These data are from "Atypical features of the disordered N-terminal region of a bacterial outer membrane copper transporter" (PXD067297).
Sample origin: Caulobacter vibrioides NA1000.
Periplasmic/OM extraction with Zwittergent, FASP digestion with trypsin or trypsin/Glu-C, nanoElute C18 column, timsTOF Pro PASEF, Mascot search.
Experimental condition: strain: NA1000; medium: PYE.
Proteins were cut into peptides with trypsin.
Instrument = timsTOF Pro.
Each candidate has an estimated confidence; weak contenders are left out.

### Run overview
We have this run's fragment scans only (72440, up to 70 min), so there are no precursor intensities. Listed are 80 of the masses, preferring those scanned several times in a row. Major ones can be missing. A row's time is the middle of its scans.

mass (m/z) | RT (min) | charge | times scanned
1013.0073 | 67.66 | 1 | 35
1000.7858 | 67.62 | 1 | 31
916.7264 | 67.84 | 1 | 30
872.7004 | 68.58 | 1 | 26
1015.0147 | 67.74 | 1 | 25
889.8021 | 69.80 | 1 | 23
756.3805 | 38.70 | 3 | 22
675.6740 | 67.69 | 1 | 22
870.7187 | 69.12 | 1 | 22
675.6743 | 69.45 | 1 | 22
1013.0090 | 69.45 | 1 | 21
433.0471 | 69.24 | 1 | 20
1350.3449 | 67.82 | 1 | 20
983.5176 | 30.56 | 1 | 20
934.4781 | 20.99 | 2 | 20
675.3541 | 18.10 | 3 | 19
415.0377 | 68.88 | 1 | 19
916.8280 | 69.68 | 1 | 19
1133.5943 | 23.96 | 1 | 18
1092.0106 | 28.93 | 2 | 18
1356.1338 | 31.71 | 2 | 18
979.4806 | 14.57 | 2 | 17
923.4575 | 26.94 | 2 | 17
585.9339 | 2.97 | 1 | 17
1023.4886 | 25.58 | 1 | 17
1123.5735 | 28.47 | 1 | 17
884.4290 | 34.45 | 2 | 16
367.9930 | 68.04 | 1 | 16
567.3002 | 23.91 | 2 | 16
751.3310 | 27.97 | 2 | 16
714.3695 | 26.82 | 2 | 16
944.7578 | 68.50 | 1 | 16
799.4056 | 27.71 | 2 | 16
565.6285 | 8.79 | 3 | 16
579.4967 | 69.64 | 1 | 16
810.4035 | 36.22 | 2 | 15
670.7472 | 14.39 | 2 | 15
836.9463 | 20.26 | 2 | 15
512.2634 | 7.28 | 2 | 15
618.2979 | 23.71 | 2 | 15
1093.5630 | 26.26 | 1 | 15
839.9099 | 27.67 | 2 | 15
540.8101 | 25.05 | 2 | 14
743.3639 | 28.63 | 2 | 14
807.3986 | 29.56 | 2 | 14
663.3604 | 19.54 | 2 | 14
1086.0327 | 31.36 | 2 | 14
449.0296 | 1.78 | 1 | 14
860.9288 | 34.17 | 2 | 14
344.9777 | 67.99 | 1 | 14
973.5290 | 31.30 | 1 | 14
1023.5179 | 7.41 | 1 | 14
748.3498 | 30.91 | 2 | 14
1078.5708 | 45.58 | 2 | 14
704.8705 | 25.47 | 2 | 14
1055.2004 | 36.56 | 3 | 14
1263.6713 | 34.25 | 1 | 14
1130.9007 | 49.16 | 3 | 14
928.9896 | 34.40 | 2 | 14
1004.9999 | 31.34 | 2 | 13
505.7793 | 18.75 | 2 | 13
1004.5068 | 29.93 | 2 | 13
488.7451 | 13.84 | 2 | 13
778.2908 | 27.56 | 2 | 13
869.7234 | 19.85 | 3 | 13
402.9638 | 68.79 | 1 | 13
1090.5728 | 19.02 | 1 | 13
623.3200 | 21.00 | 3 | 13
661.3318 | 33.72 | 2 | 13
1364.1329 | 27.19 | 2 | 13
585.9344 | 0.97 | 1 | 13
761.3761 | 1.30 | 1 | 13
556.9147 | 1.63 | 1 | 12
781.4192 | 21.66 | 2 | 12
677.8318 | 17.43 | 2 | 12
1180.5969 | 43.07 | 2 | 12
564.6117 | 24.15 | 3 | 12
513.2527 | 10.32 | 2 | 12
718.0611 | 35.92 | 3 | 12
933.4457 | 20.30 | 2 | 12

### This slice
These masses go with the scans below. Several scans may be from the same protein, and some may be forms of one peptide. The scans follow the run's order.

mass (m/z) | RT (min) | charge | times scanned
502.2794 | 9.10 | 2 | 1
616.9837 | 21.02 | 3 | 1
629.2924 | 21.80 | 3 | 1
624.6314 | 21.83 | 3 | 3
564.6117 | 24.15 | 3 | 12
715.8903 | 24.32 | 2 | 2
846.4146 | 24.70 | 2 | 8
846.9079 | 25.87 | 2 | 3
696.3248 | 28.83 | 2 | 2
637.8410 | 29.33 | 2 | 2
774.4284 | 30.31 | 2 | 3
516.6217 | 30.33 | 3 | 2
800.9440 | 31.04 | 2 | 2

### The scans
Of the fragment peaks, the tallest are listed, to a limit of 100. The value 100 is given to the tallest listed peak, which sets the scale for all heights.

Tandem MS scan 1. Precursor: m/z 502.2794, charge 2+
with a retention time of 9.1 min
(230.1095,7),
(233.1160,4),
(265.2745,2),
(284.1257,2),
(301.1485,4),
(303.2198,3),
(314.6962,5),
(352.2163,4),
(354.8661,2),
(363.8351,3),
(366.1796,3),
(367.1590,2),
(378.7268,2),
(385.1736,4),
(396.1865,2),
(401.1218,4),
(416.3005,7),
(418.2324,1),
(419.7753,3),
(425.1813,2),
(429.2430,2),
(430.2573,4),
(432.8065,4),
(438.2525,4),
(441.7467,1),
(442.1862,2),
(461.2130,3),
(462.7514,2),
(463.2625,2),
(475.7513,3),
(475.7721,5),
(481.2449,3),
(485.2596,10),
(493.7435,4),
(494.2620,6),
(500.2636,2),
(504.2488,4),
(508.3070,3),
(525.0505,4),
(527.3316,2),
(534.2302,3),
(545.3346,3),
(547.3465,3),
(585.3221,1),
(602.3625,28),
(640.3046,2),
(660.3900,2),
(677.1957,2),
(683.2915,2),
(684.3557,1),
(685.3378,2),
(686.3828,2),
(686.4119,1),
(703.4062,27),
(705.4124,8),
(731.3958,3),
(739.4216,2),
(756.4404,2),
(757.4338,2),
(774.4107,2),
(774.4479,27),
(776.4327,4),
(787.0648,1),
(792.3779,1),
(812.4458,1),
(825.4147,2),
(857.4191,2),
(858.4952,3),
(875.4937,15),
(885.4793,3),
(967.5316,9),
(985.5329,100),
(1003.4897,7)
Candidates:
1) QTATGELKR (99%)
Protein: TonB-dependent receptor (CCNA_01859, A0A0H3C8C8)
Ions assigned: {"y2": 303.2198, "y3": 416.3005, "y4": 545.3346, "y5": 602.3625, "y6": 703.4062, "y7": 774.4479, "y8": 875.4937, "y8^2+": 438.2525, "b2": 230.1095, "b3": 301.1485, "y4-H2O": 527.3316, "y6-NH3": 686.3828, "y7-H2O": 756.4404, "y7-NH3": 757.4338, "y7-H2O^2+": 378.7268, "y8-H2O^2+": 429.2430, "b3-NH3": 284.1257, "b4-NH3": 385.1736, "b5-NH3": 442.1862}

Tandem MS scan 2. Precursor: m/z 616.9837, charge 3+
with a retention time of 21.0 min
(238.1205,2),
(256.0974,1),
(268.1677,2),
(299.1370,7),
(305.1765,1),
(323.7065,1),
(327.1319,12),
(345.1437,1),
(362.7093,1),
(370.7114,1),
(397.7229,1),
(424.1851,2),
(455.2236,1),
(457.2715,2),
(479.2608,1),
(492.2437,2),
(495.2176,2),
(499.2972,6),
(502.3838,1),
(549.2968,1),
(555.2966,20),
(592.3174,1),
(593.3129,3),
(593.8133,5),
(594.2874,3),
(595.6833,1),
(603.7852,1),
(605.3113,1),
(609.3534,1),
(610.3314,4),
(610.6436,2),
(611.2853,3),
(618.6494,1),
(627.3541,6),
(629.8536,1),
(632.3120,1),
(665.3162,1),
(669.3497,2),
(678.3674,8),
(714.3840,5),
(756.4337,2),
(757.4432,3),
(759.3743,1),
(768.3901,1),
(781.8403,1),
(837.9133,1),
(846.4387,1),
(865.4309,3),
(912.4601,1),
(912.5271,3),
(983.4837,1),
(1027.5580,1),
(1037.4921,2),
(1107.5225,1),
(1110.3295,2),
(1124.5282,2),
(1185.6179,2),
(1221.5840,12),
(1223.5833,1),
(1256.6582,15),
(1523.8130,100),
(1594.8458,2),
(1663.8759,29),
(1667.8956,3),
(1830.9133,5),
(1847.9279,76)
Candidates:
1) RKLNDPSGDFDNLGATK picked at isotope +1 (55%)
Protein: TonB-dependent receptor (CCNA_01859, A0A0H3C8C8), if the peptide is right
Ions assigned: {"y8": 865.4309, "y10": 1037.4921, "y11": 1124.5282, "y12": 1221.5840, "y12^2+": 611.2853, "b5": 627.3541, "b6^2+": 362.7093, "b9": 983.4837, "b9^2+": 492.2437, "y16-NH3^2+": 837.9133, "b5-H2O": 609.3534, "b5-NH3": 610.3314, "b5-H2O^2+": 305.1765, "p-H2O^3+": 610.6436}

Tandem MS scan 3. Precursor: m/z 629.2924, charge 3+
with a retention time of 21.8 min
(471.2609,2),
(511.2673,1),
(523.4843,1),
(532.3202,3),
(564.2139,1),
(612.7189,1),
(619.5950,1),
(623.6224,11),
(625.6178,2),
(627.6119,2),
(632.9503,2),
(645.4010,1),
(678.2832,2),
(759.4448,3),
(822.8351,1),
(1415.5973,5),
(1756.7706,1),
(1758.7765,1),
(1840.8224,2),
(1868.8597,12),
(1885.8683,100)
Candidates:
1) KLNDPSGDFDNLGATKR plus a calcium ion in place of two protons (+37.947 Da), site not determined (40%)
Protein: TonB-dependent receptor (CCNA_01859, A0A0H3C8C8), if the peptide is right
Ions assigned: {"y5": 532.3202, "y6": 645.4010, "y7": 759.4448, "y9^2+": 511.2673, "y13": 1415.5973, "y15^2+": 822.8351, "b4": 471.2609, "b10^2+": 564.2139, "b11-NH3^2+": 612.7189, "p-NH3^3+": 623.6224, "p": 1885.8683}

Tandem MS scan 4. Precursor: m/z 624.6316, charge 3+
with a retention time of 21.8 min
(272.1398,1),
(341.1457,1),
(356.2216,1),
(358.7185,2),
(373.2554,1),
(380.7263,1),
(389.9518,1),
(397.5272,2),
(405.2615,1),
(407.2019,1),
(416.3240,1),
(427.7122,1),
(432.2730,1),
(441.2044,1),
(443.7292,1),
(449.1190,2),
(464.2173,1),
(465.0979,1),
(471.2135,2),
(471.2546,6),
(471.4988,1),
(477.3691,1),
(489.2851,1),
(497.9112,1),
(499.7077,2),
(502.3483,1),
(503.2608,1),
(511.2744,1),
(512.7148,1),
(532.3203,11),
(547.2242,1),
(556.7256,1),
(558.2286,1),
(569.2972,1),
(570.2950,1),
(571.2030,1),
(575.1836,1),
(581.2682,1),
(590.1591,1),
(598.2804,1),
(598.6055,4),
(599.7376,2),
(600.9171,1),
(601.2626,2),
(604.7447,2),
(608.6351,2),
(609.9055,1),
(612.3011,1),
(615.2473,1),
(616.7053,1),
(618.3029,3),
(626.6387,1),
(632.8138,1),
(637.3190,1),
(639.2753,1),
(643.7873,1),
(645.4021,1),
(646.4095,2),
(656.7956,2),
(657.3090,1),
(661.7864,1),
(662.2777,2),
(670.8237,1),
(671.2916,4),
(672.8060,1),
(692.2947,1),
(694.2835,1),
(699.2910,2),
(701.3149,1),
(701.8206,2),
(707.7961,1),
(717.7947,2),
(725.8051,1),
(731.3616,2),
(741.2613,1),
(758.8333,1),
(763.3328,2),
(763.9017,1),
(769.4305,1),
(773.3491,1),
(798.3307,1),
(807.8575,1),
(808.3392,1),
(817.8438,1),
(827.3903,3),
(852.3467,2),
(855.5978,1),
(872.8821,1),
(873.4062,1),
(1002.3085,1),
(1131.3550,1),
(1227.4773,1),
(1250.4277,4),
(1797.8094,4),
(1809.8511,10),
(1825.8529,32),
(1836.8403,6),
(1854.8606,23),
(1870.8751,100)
Candidates:
1) KLNDPSGDFDNLGATKR with an aluminium ion in place of three protons (+23.958 Da) (unlocalised) (40%)
Protein: TonB-dependent receptor (CCNA_01859, A0A0H3C8C8), if the peptide is right
Ions assigned: {"y5": 532.3203, "y6": 645.4021, "y9^2+": 511.2744, "y13^2+": 701.3149, "y14^2+": 758.8333, "b4": 471.2546, "b9^2+": 499.7077, "b11": 1227.4773, "b13^2+": 699.2910, "y12-H2O^2+": 643.7873, "b6-H2O": 637.3190, "b12-H2O^2+": 661.7864, "b12-NH3^2+": 662.2777, "b14-H2O^2+": 725.8051, "y13^2+ isotope": 701.8206}

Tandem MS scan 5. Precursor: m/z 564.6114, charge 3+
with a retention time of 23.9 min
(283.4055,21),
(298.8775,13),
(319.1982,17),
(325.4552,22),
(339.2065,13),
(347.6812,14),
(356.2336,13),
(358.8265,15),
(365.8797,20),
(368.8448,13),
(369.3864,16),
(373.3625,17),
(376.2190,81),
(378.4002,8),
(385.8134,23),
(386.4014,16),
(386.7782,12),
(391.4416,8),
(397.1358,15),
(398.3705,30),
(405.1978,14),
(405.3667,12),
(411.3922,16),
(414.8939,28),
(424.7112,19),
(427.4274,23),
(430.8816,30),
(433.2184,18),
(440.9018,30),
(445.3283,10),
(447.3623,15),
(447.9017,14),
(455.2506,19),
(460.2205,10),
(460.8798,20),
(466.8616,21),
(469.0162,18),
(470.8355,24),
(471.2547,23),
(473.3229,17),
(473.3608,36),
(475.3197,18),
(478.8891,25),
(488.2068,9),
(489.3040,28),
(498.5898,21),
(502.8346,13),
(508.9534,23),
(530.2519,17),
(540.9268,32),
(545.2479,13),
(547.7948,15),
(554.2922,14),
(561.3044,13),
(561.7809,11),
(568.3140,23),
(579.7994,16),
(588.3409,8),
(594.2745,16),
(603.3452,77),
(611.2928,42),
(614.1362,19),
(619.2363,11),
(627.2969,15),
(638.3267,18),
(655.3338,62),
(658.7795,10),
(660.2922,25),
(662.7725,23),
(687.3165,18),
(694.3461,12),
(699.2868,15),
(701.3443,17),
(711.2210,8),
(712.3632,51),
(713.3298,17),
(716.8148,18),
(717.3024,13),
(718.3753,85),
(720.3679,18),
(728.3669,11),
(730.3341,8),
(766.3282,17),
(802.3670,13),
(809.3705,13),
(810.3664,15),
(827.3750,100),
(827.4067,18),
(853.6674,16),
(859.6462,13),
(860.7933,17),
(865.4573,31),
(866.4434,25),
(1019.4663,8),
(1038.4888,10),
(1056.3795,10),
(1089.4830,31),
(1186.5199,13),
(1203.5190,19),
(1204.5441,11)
Candidates:
1) KLNDPSGDFDNLGATK (99%)
Protein: TonB-dependent receptor (CCNA_01859, A0A0H3C8C8)
Ions assigned: {"y3": 319.1982, "y4": 376.2190, "y5": 489.3040, "y6": 603.3452, "y7": 718.3753, "y8": 865.4573, "y8^2+": 433.2184, "y12^2+": 611.2928, "b3": 356.2336, "b4": 471.2547, "b5": 568.3140, "b6": 655.3338, "b7": 712.3632, "b8": 827.3750, "b10": 1089.4830, "b10^2+": 545.2479, "b11": 1203.5190, "b13^2+": 687.3165, "y7-NH3": 701.3443, "y8-NH3^2+": 424.7112, "y10-H2O": 1019.4663, "y12-NH3": 1204.5441, "y13-NH3^2+": 660.2922, "y14-H2O^2+": 716.8148, "y14-NH3^2+": 717.3024, "b3-NH3": 339.2065, "b6-NH3": 638.3267, "b7-H2O": 694.3461, "b7-H2O^2+": 347.6812, "b8-H2O": 809.3705, "b8-NH3": 810.3664, "b8-H2O^2+": 405.1978, "b11-NH3": 1186.5199, "PSGDFD internal": 619.2363}

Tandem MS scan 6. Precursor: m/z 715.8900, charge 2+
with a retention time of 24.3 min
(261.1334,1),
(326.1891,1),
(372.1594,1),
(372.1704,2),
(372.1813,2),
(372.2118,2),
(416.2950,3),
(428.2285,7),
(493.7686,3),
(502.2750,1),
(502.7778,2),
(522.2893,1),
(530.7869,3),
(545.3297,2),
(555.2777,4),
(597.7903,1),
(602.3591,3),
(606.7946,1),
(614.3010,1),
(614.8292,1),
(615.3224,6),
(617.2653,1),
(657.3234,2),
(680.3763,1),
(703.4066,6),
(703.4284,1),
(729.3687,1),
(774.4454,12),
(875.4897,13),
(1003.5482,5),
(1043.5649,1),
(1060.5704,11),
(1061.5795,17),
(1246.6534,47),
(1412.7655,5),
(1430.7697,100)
Relative to scan 1, this peptide measures about 427.22 Da heavier. Recurring here: that scan's y3, y4, y5, y6, y7 and y8. Moved by the same mass: scan 1's b2 to 657.3234 (b6 here).
Candidates:
1) AIWGQTATGELKR (99%)
Protein: TonB-dependent receptor (CCNA_01859, A0A0H3C8C8)
Ions assigned: {"y3": 416.2950, "y4": 545.3297, "y5": 602.3591, "y6": 703.4066, "y7": 774.4454, "y8": 875.4897, "y9": 1003.5482, "y9^2+": 502.2750, "y10": 1060.5704, "y10^2+": 530.7869, "y11": 1246.6534, "y12^2+": 680.3763, "b4": 428.2285, "b6": 657.3234, "y9-NH3^2+": 493.7686, "y11-H2O^2+": 614.8292, "y11-NH3^2+": 615.3224, "p": 1430.7697}

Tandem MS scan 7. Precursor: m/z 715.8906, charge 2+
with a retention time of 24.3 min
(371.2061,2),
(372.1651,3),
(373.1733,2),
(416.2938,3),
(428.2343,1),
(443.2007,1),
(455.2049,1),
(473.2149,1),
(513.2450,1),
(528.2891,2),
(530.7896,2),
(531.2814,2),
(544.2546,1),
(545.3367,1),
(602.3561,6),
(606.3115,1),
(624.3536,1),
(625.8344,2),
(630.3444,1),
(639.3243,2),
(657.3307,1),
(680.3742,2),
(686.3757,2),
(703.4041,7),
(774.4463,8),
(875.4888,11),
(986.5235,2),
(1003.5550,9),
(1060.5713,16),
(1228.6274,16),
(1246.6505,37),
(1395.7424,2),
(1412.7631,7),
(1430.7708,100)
Same precursor as scan 6 and at about the same time. Shared peaks include that scan's y6, y7, y8, y9, y10, y10^2+, y11 and y12^2+.
Candidates:
1) AIWGQTATGELKR (99%)
Protein: TonB-dependent receptor (CCNA_01859, A0A0H3C8C8)
Ions assigned: {"y3": 416.2938, "y4": 545.3367, "y5": 602.3561, "y6": 703.4041, "y7": 774.4463, "y8": 875.4888, "y9": 1003.5550, "y10": 1060.5713, "y10^2+": 530.7896, "y11": 1246.6505, "y12^2+": 680.3742, "b3": 371.2061, "b4": 428.2343, "b6": 657.3307, "y6-NH3": 686.3757, "y9-NH3": 986.5235, "y11-H2O": 1228.6274, "b6-H2O": 639.3243, "p": 1430.7708, "WGQ internal": 372.1651, "WGQT internal": 473.2149}

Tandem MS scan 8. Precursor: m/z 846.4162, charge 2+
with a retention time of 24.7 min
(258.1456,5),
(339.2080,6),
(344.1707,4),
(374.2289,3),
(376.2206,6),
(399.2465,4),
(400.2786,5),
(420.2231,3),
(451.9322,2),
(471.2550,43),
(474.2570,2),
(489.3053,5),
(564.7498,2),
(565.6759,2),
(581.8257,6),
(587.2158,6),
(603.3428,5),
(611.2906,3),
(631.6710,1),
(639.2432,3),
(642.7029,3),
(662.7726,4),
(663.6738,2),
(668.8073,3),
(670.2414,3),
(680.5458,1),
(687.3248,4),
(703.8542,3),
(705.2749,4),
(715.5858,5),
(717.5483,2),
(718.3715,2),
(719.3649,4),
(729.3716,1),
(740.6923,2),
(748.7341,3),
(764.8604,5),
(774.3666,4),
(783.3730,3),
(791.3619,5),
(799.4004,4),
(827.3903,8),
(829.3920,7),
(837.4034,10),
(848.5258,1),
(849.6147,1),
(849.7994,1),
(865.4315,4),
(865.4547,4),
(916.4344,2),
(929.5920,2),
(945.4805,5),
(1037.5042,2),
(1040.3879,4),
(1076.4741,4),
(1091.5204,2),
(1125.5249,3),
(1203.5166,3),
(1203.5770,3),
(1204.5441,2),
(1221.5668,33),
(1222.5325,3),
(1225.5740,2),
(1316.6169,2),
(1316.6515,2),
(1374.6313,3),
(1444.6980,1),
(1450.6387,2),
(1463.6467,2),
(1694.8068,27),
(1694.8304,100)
Same neutral mass as scan 5, in a different charge state. The peaks in common include scan 5's b8, b11, b13^2+, y4, y5, y6, y7 and y12^2+.
Candidates:
1) KLNDPSGDFDNLGATK (99%)
Protein: TonB-dependent receptor (CCNA_01859, A0A0H3C8C8)
Ions assigned: {"y4": 376.2206, "y5": 489.3053, "y6": 603.3428, "y7": 718.3715, "y8": 865.4315, "y10": 1037.5042, "y12": 1221.5668, "y12^2+": 611.2906, "y13^2+": 668.8073, "y14": 1450.6387, "b4": 471.2550, "b8": 827.3903, "b11": 1203.5166, "b12": 1316.6169, "b13^2+": 687.3248, "b14": 1444.6980, "y12-H2O": 1203.5770, "y12-NH3": 1204.5441, "b3-NH3": 339.2080, "b15-NH3^2+": 764.8604, "a8": 799.4004, "p-H2O^2+": 837.4034}

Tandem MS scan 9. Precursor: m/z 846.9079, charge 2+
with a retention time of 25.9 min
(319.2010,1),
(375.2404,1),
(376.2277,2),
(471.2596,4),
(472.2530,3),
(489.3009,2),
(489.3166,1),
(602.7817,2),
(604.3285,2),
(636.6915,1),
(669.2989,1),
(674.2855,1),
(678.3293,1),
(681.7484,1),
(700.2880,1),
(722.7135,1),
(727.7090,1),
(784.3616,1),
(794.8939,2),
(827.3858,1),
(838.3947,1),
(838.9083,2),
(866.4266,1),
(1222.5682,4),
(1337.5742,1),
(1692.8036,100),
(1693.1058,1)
Relative to scan 8, this peptide measures about 0.98 Da heavier. The peaks in common include that scan's b4, b8 and y5. Shifted by that mass, divided by the ion's charge: that scan's y6 to 604.3285, y8 to 866.4266, y12 to 1222.5682, y13^2+ to 669.2989.
Candidates:
1) KLNDPSGDFDN(+0.98)LGATK (90%)
Protein: TonB-dependent receptor (CCNA_01859, A0A0H3C8C8)
Ions assigned: {"y3": 319.2010, "y5": 489.3009, "y6": 604.3285, "y8": 866.4266, "y12": 1222.5682, "y13": 1337.5742, "y13^2+": 669.2989, "b4": 471.2596, "b8": 827.3858, "y12-H2O^2+": 602.7817, "p-NH3^2+": 838.3947, "p": 1692.8036}

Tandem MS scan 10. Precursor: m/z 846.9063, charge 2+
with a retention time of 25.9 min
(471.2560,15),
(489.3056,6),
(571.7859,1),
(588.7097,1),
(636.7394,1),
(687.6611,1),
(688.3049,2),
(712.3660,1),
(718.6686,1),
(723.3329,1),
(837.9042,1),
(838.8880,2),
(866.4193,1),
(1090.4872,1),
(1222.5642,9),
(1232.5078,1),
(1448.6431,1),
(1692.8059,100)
The same precursor as scan 9 and at about the same time. Recurring here: that scan's b4, y5 and y12.
Candidates:
1) KLNDPSGDFDN(+0.98)LGATK (80%)
Protein: TonB-dependent receptor (CCNA_01859, A0A0H3C8C8), if the peptide is right
Ions assigned: {"y5": 489.3056, "y12": 1222.5642, "b4": 471.2560, "b7": 712.3660, "b14^2+": 723.3329, "p-H2O^2+": 837.9042, "p": 1692.8059}

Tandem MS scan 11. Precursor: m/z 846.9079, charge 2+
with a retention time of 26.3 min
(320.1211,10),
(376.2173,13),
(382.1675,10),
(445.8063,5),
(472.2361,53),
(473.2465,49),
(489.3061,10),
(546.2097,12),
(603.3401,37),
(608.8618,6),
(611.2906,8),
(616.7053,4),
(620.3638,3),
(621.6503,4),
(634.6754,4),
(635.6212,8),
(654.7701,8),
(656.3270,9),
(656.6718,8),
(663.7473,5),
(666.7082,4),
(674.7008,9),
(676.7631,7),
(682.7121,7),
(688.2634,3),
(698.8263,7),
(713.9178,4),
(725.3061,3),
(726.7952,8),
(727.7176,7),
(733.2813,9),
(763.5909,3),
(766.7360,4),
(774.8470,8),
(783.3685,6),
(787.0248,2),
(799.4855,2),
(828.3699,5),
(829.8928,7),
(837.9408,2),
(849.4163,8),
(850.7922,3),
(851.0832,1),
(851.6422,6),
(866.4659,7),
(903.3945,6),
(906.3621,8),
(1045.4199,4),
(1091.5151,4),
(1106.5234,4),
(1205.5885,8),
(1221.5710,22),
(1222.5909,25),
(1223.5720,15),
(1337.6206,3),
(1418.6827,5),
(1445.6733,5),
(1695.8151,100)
Against scan 8, the neutral mass is about 0.98 Da heavier. Recurring here: that scan's y4, y5, y6, y12 and y12^2+. Moved by the same mass: that scan's b4 to 472.2361, b8 to 828.3699, b14 to 1445.6733.
Candidates:
1) KLN(+0.98)DPSGDFDNLGATK (75%)
Protein: TonB-dependent receptor (CCNA_01859, A0A0H3C8C8), if the peptide is right
Ions assigned: {"y4": 376.2173, "y5": 489.3061, "y6": 603.3401, "y12": 1221.5710, "y12^2+": 611.2906, "b4": 472.2361, "b6": 656.3270, "b8": 828.3699, "b14": 1445.6733, "y11-H2O": 1106.5234, "GDF internal": 320.1211}

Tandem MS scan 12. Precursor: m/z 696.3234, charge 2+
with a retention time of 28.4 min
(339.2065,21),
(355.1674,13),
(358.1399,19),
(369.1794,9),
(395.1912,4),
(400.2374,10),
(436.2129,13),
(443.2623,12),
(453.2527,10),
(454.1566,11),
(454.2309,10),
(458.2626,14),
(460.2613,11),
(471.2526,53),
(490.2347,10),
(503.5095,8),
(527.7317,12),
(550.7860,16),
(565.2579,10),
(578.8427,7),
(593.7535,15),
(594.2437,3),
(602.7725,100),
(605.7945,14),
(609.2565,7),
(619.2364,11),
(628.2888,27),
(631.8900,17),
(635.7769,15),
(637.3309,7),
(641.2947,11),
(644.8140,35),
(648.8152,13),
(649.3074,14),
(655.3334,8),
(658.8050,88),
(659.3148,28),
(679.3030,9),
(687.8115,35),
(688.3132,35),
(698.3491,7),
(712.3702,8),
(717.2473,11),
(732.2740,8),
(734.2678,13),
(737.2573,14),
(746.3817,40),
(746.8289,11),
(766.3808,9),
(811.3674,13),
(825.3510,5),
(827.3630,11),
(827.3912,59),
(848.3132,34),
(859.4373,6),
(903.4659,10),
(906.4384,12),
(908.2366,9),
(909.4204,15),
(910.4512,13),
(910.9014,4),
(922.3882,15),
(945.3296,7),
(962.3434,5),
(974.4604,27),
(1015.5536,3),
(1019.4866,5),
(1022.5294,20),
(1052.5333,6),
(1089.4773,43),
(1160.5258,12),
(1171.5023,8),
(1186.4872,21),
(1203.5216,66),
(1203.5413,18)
Compared with scan 5, the neutral mass is about 300.18 Da lighter. Recurring here: scan 5's b4, b6, b8, b10 and b11.
Candidates:
1) KLNDPSGDFDNLG (99%)
Protein: TonB-dependent receptor (CCNA_01859, A0A0H3C8C8)
Ions assigned: {"y5": 565.2579, "b4": 471.2526, "b6": 655.3334, "b8": 827.3912, "b9": 974.4604, "b10": 1089.4773, "b11": 1203.5216, "b12^2+": 658.8050, "b4-NH3": 454.2309, "b6-H2O": 637.3309, "b11-NH3": 1186.4872, "b11-NH3^2+": 593.7535, "p-NH3^2+": 687.8115, "PSGDFD internal": 619.2364, "p-NH3^2+ isotope": 688.3132}

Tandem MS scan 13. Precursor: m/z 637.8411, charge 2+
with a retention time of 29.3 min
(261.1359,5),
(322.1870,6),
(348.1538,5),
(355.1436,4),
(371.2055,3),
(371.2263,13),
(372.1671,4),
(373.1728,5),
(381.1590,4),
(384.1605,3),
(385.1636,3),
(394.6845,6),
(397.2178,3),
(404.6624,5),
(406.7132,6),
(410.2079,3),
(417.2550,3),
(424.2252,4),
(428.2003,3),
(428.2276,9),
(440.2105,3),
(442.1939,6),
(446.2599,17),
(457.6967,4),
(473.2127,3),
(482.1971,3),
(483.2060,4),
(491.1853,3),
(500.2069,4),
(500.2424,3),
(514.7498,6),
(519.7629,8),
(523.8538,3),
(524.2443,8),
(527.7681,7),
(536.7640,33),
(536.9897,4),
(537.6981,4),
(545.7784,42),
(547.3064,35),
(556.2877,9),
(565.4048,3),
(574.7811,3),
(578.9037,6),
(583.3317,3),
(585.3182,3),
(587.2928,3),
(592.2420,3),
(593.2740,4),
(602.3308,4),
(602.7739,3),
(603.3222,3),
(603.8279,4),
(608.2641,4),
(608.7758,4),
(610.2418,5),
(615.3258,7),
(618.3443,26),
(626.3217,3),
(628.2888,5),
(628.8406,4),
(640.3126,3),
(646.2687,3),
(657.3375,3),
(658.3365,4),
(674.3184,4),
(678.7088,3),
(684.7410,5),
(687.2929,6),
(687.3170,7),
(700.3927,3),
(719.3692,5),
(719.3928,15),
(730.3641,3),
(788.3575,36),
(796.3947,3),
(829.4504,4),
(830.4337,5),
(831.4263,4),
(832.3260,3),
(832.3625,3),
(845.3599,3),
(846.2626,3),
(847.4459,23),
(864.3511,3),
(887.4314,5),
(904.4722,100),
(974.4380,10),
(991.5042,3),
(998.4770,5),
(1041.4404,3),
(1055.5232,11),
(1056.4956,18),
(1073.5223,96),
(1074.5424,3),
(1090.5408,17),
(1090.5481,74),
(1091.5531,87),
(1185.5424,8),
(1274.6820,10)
Relative to scan 6, this peptide measures about 156.10 Da lighter. The peaks in common include that scan's b4 and b6. Shifted by that mass: that scan's y5 to 446.2599 (y4 here), y6 to 547.3064 (y5 here), y7 to 618.3443 (y6 here), y8 to 719.3928 (y7 here), y9 to 847.4459 (y8 here).
Candidates:
1) AIWGQTATGELK (99%)
Protein: TonB-dependent receptor (CCNA_01859, A0A0H3C8C8)
Ions assigned: {"y4": 446.2599, "y5": 547.3064, "y6": 618.3443, "y7": 719.3928, "y8": 847.4459, "y8^2+": 424.2252, "y9": 904.4722, "y10": 1090.5481, "y10^2+": 545.7784, "b3": 371.2055, "b4": 428.2276, "b5": 556.2877, "b6": 657.3375, "y3-H2O": 371.2263, "y10-NH3": 1073.5223, "b6-NH3": 640.3126, "p-H2O^2+": 628.8406, "WGQ internal": 372.1671, "WGQT internal": 473.2127, "y10 isotope": 1091.5531}

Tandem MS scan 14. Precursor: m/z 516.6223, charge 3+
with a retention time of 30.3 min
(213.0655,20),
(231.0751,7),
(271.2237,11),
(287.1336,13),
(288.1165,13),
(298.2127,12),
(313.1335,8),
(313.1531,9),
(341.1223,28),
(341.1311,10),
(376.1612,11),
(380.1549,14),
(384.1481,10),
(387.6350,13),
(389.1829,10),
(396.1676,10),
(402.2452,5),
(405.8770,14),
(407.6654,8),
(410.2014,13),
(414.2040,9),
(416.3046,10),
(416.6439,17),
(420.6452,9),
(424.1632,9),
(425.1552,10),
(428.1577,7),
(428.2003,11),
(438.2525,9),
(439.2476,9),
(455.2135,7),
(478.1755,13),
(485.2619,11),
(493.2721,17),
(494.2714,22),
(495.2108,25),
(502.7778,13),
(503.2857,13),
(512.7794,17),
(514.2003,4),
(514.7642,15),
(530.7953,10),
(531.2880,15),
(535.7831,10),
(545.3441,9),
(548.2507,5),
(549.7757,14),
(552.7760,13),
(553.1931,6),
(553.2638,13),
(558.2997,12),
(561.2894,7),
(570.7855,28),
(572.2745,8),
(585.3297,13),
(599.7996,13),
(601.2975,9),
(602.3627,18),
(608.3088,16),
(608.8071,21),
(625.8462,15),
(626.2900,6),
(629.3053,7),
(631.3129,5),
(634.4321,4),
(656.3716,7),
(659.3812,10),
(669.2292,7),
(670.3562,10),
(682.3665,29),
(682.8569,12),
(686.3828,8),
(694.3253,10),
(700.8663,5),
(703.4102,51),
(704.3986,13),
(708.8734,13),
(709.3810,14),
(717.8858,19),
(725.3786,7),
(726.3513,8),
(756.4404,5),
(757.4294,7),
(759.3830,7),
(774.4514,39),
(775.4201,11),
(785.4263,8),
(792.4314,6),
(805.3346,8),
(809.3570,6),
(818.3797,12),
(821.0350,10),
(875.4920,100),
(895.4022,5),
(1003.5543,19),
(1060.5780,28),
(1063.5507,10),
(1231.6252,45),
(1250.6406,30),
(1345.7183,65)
Against scan 7, this peptide measures about 117.08 Da heavier. The peaks in common include that scan's y4, y5, y6, y7, y8, y9, y10 and y10^2+.
Candidates:
1) LAIW(+3.99)GQTATGELKR (90%)
Protein: TonB-dependent receptor (CCNA_01859, A0A0H3C8C8)
Ions assigned: {"y3": 416.3046, "y4": 545.3441, "y5": 602.3627, "y6": 703.4102, "y7": 774.4514, "y8": 875.4920, "y8^2+": 438.2525, "y9": 1003.5543, "y10": 1060.5780, "y10^2+": 530.7953, "y11": 1250.6406, "y12^2+": 682.3665, "y13^2+": 717.8858, "b3": 298.2127, "y5-NH3": 585.3297, "y6-NH3": 686.3828, "y7-H2O": 756.4404, "y7-NH3": 757.4294, "y9-H2O^2+": 493.2721, "y12-H2O": 1345.7183, "y13-H2O^2+": 708.8734, "y13-NH3^2+": 709.3810, "GQT internal": 287.1336, "W(+3.99)GQ internal": 376.1612}

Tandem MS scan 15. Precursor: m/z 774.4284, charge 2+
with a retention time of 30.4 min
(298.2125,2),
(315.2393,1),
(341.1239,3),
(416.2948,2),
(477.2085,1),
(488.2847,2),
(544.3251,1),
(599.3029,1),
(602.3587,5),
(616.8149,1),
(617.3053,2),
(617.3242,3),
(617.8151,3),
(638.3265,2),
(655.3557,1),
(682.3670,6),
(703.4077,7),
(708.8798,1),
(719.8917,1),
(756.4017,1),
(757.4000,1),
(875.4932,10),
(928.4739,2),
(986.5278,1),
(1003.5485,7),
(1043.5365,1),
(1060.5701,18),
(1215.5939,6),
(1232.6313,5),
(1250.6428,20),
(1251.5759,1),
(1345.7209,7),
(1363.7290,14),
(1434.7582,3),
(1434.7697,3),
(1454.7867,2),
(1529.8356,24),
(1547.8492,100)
Same neutral mass as scan 14, at another charge and at about the same time. Shared peaks include that scan's y3, y5, y6, y8, y9, y10, y11 and y12^2+.
Candidates:
1) LAIW(+3.99)GQTATGELKR (90%)
Protein: TonB-dependent receptor (CCNA_01859, A0A0H3C8C8)
Ions assigned: {"y3": 416.2948, "y5": 602.3587, "y6": 703.4077, "y8": 875.4932, "y9": 1003.5485, "y10": 1060.5701, "y11": 1250.6428, "y12": 1363.7290, "y12^2+": 682.3670, "y13": 1434.7697, "b3": 298.2125, "b4": 488.2847, "y9-NH3": 986.5278, "y10-NH3": 1043.5365, "y11-H2O": 1232.6313, "y11-H2O^2+": 616.8149, "y12-H2O": 1345.7209, "y13-H2O^2+": 708.8798, "b6-H2O": 655.3557, "b7-H2O": 756.4017, "p": 1547.8492, "W(+3.99)GQT internal": 477.2085, "b7-H2O isotope": 757.4000}

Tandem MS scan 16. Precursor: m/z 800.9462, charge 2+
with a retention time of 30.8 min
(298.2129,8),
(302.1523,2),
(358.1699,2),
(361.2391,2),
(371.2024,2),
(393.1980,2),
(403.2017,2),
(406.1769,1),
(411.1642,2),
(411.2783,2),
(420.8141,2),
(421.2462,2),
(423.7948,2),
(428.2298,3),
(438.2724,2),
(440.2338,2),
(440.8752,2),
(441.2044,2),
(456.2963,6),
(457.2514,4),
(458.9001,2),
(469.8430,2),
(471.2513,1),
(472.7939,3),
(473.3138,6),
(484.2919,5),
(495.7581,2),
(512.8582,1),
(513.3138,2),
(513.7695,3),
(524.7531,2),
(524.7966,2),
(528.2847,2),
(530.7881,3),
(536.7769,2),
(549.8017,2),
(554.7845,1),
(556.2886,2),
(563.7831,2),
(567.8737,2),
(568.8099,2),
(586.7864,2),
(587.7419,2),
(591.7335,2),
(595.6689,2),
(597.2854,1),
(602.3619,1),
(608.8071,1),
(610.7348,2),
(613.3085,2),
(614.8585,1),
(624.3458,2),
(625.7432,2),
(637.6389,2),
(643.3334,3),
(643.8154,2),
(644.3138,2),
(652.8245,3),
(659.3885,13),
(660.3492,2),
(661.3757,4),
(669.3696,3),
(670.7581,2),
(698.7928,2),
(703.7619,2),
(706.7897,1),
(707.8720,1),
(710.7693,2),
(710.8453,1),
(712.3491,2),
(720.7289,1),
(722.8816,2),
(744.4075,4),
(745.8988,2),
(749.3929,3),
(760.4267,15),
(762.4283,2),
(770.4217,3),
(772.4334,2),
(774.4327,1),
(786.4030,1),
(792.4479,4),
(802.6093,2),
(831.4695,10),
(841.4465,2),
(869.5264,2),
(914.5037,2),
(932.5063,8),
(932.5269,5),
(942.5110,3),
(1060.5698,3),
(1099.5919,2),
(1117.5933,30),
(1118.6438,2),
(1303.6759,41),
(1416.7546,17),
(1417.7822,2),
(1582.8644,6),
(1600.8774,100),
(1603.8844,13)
Compared with scan 14, the neutral mass is about 53.03 Da heavier. Shared peaks include scan 14's b3. Shifted by that mass, divided by the ion's charge: scan 14's y11 to 1303.6759, y13^2+ to 744.4075.
Candidates:
1) LAIWGQTATGELK(+57.02)R (70%)
Protein: TonB-dependent receptor (CCNA_01859, A0A0H3C8C8), if the peptide is right
Ions assigned: {"y3": 473.3138, "y4": 602.3619, "y5": 659.3885, "y6": 760.4267, "y7": 831.4695, "y8": 932.5063, "y9": 1060.5698, "y9^2+": 530.7881, "y10": 1117.5933, "y11": 1303.6759, "y12": 1416.7546, "y13^2+": 744.4075, "b3": 298.2129, "b4": 484.2919, "b6": 669.3696, "b7": 770.4217, "b8": 841.4465, "b9": 942.5110, "y3-NH3": 456.2963, "y8-H2O": 914.5037, "y10-H2O": 1099.5919, "y11-H2O^2+": 643.3334, "y11-NH3^2+": 643.8154, "p": 1600.8774, "GQTA internal": 358.1699, "AIWG internal": 428.2298, "y11-NH3^2+ isotope": 644.3138}

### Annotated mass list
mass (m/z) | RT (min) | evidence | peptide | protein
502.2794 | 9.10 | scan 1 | QTATGELKR | TonB-dependent receptor (A0A0H3C8C8)
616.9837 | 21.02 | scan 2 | RKLNDPSGDFDNLGATK picked at isotope +1 (uncertain) | TonB-dependent receptor (A0A0H3C8C8), if the peptide is right
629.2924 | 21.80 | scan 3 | KLNDPSGDFDNLGATKR with a calcium ion in place of two protons (+37.947 Da); the site is not settled (only a guess) | TonB-dependent receptor (A0A0H3C8C8), if the peptide is right
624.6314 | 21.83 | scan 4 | KLNDPSGDFDNLGATKR with an aluminium ion in place of three protons (+23.958 Da) (unlocalised) (only a guess) | TonB-dependent receptor (A0A0H3C8C8), if the peptide is right
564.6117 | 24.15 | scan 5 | KLNDPSGDFDNLGATK | TonB-dependent receptor (A0A0H3C8C8)
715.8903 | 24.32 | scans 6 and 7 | AIWGQTATGELKR | TonB-dependent receptor (A0A0H3C8C8)
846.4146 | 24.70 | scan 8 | KLNDPSGDFDNLGATK | TonB-dependent receptor (A0A0H3C8C8)
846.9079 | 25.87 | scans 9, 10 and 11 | KLNDPSGDFDN(+0.98)LGATK | TonB-dependent receptor (A0A0H3C8C8)
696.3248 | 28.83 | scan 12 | KLNDPSGDFDNLG | TonB-dependent receptor (A0A0H3C8C8)
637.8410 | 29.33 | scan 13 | AIWGQTATGELK | TonB-dependent receptor (A0A0H3C8C8)
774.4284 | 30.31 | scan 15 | LAIW(+3.99)GQTATGELKR | TonB-dependent receptor (A0A0H3C8C8)
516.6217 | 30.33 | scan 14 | LAIW(+3.99)GQTATGELKR | TonB-dependent receptor (A0A0H3C8C8)
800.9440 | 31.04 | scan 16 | LAIWGQTATGELK(+57.02)R (uncertain) | TonB-dependent receptor (A0A0H3C8C8), if the peptide is right

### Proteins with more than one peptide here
- Scans 1, 5, 6, 7, 8, 9, 12, 13, 14 and 15: 6 peptides of TonB-dependent receptor (CCNA_01859, A0A0H3C8C8). These scans cover residues 501-530 of its 677 residues. Scans 2, 3, 4, 10, 11 and 16 may belong here too.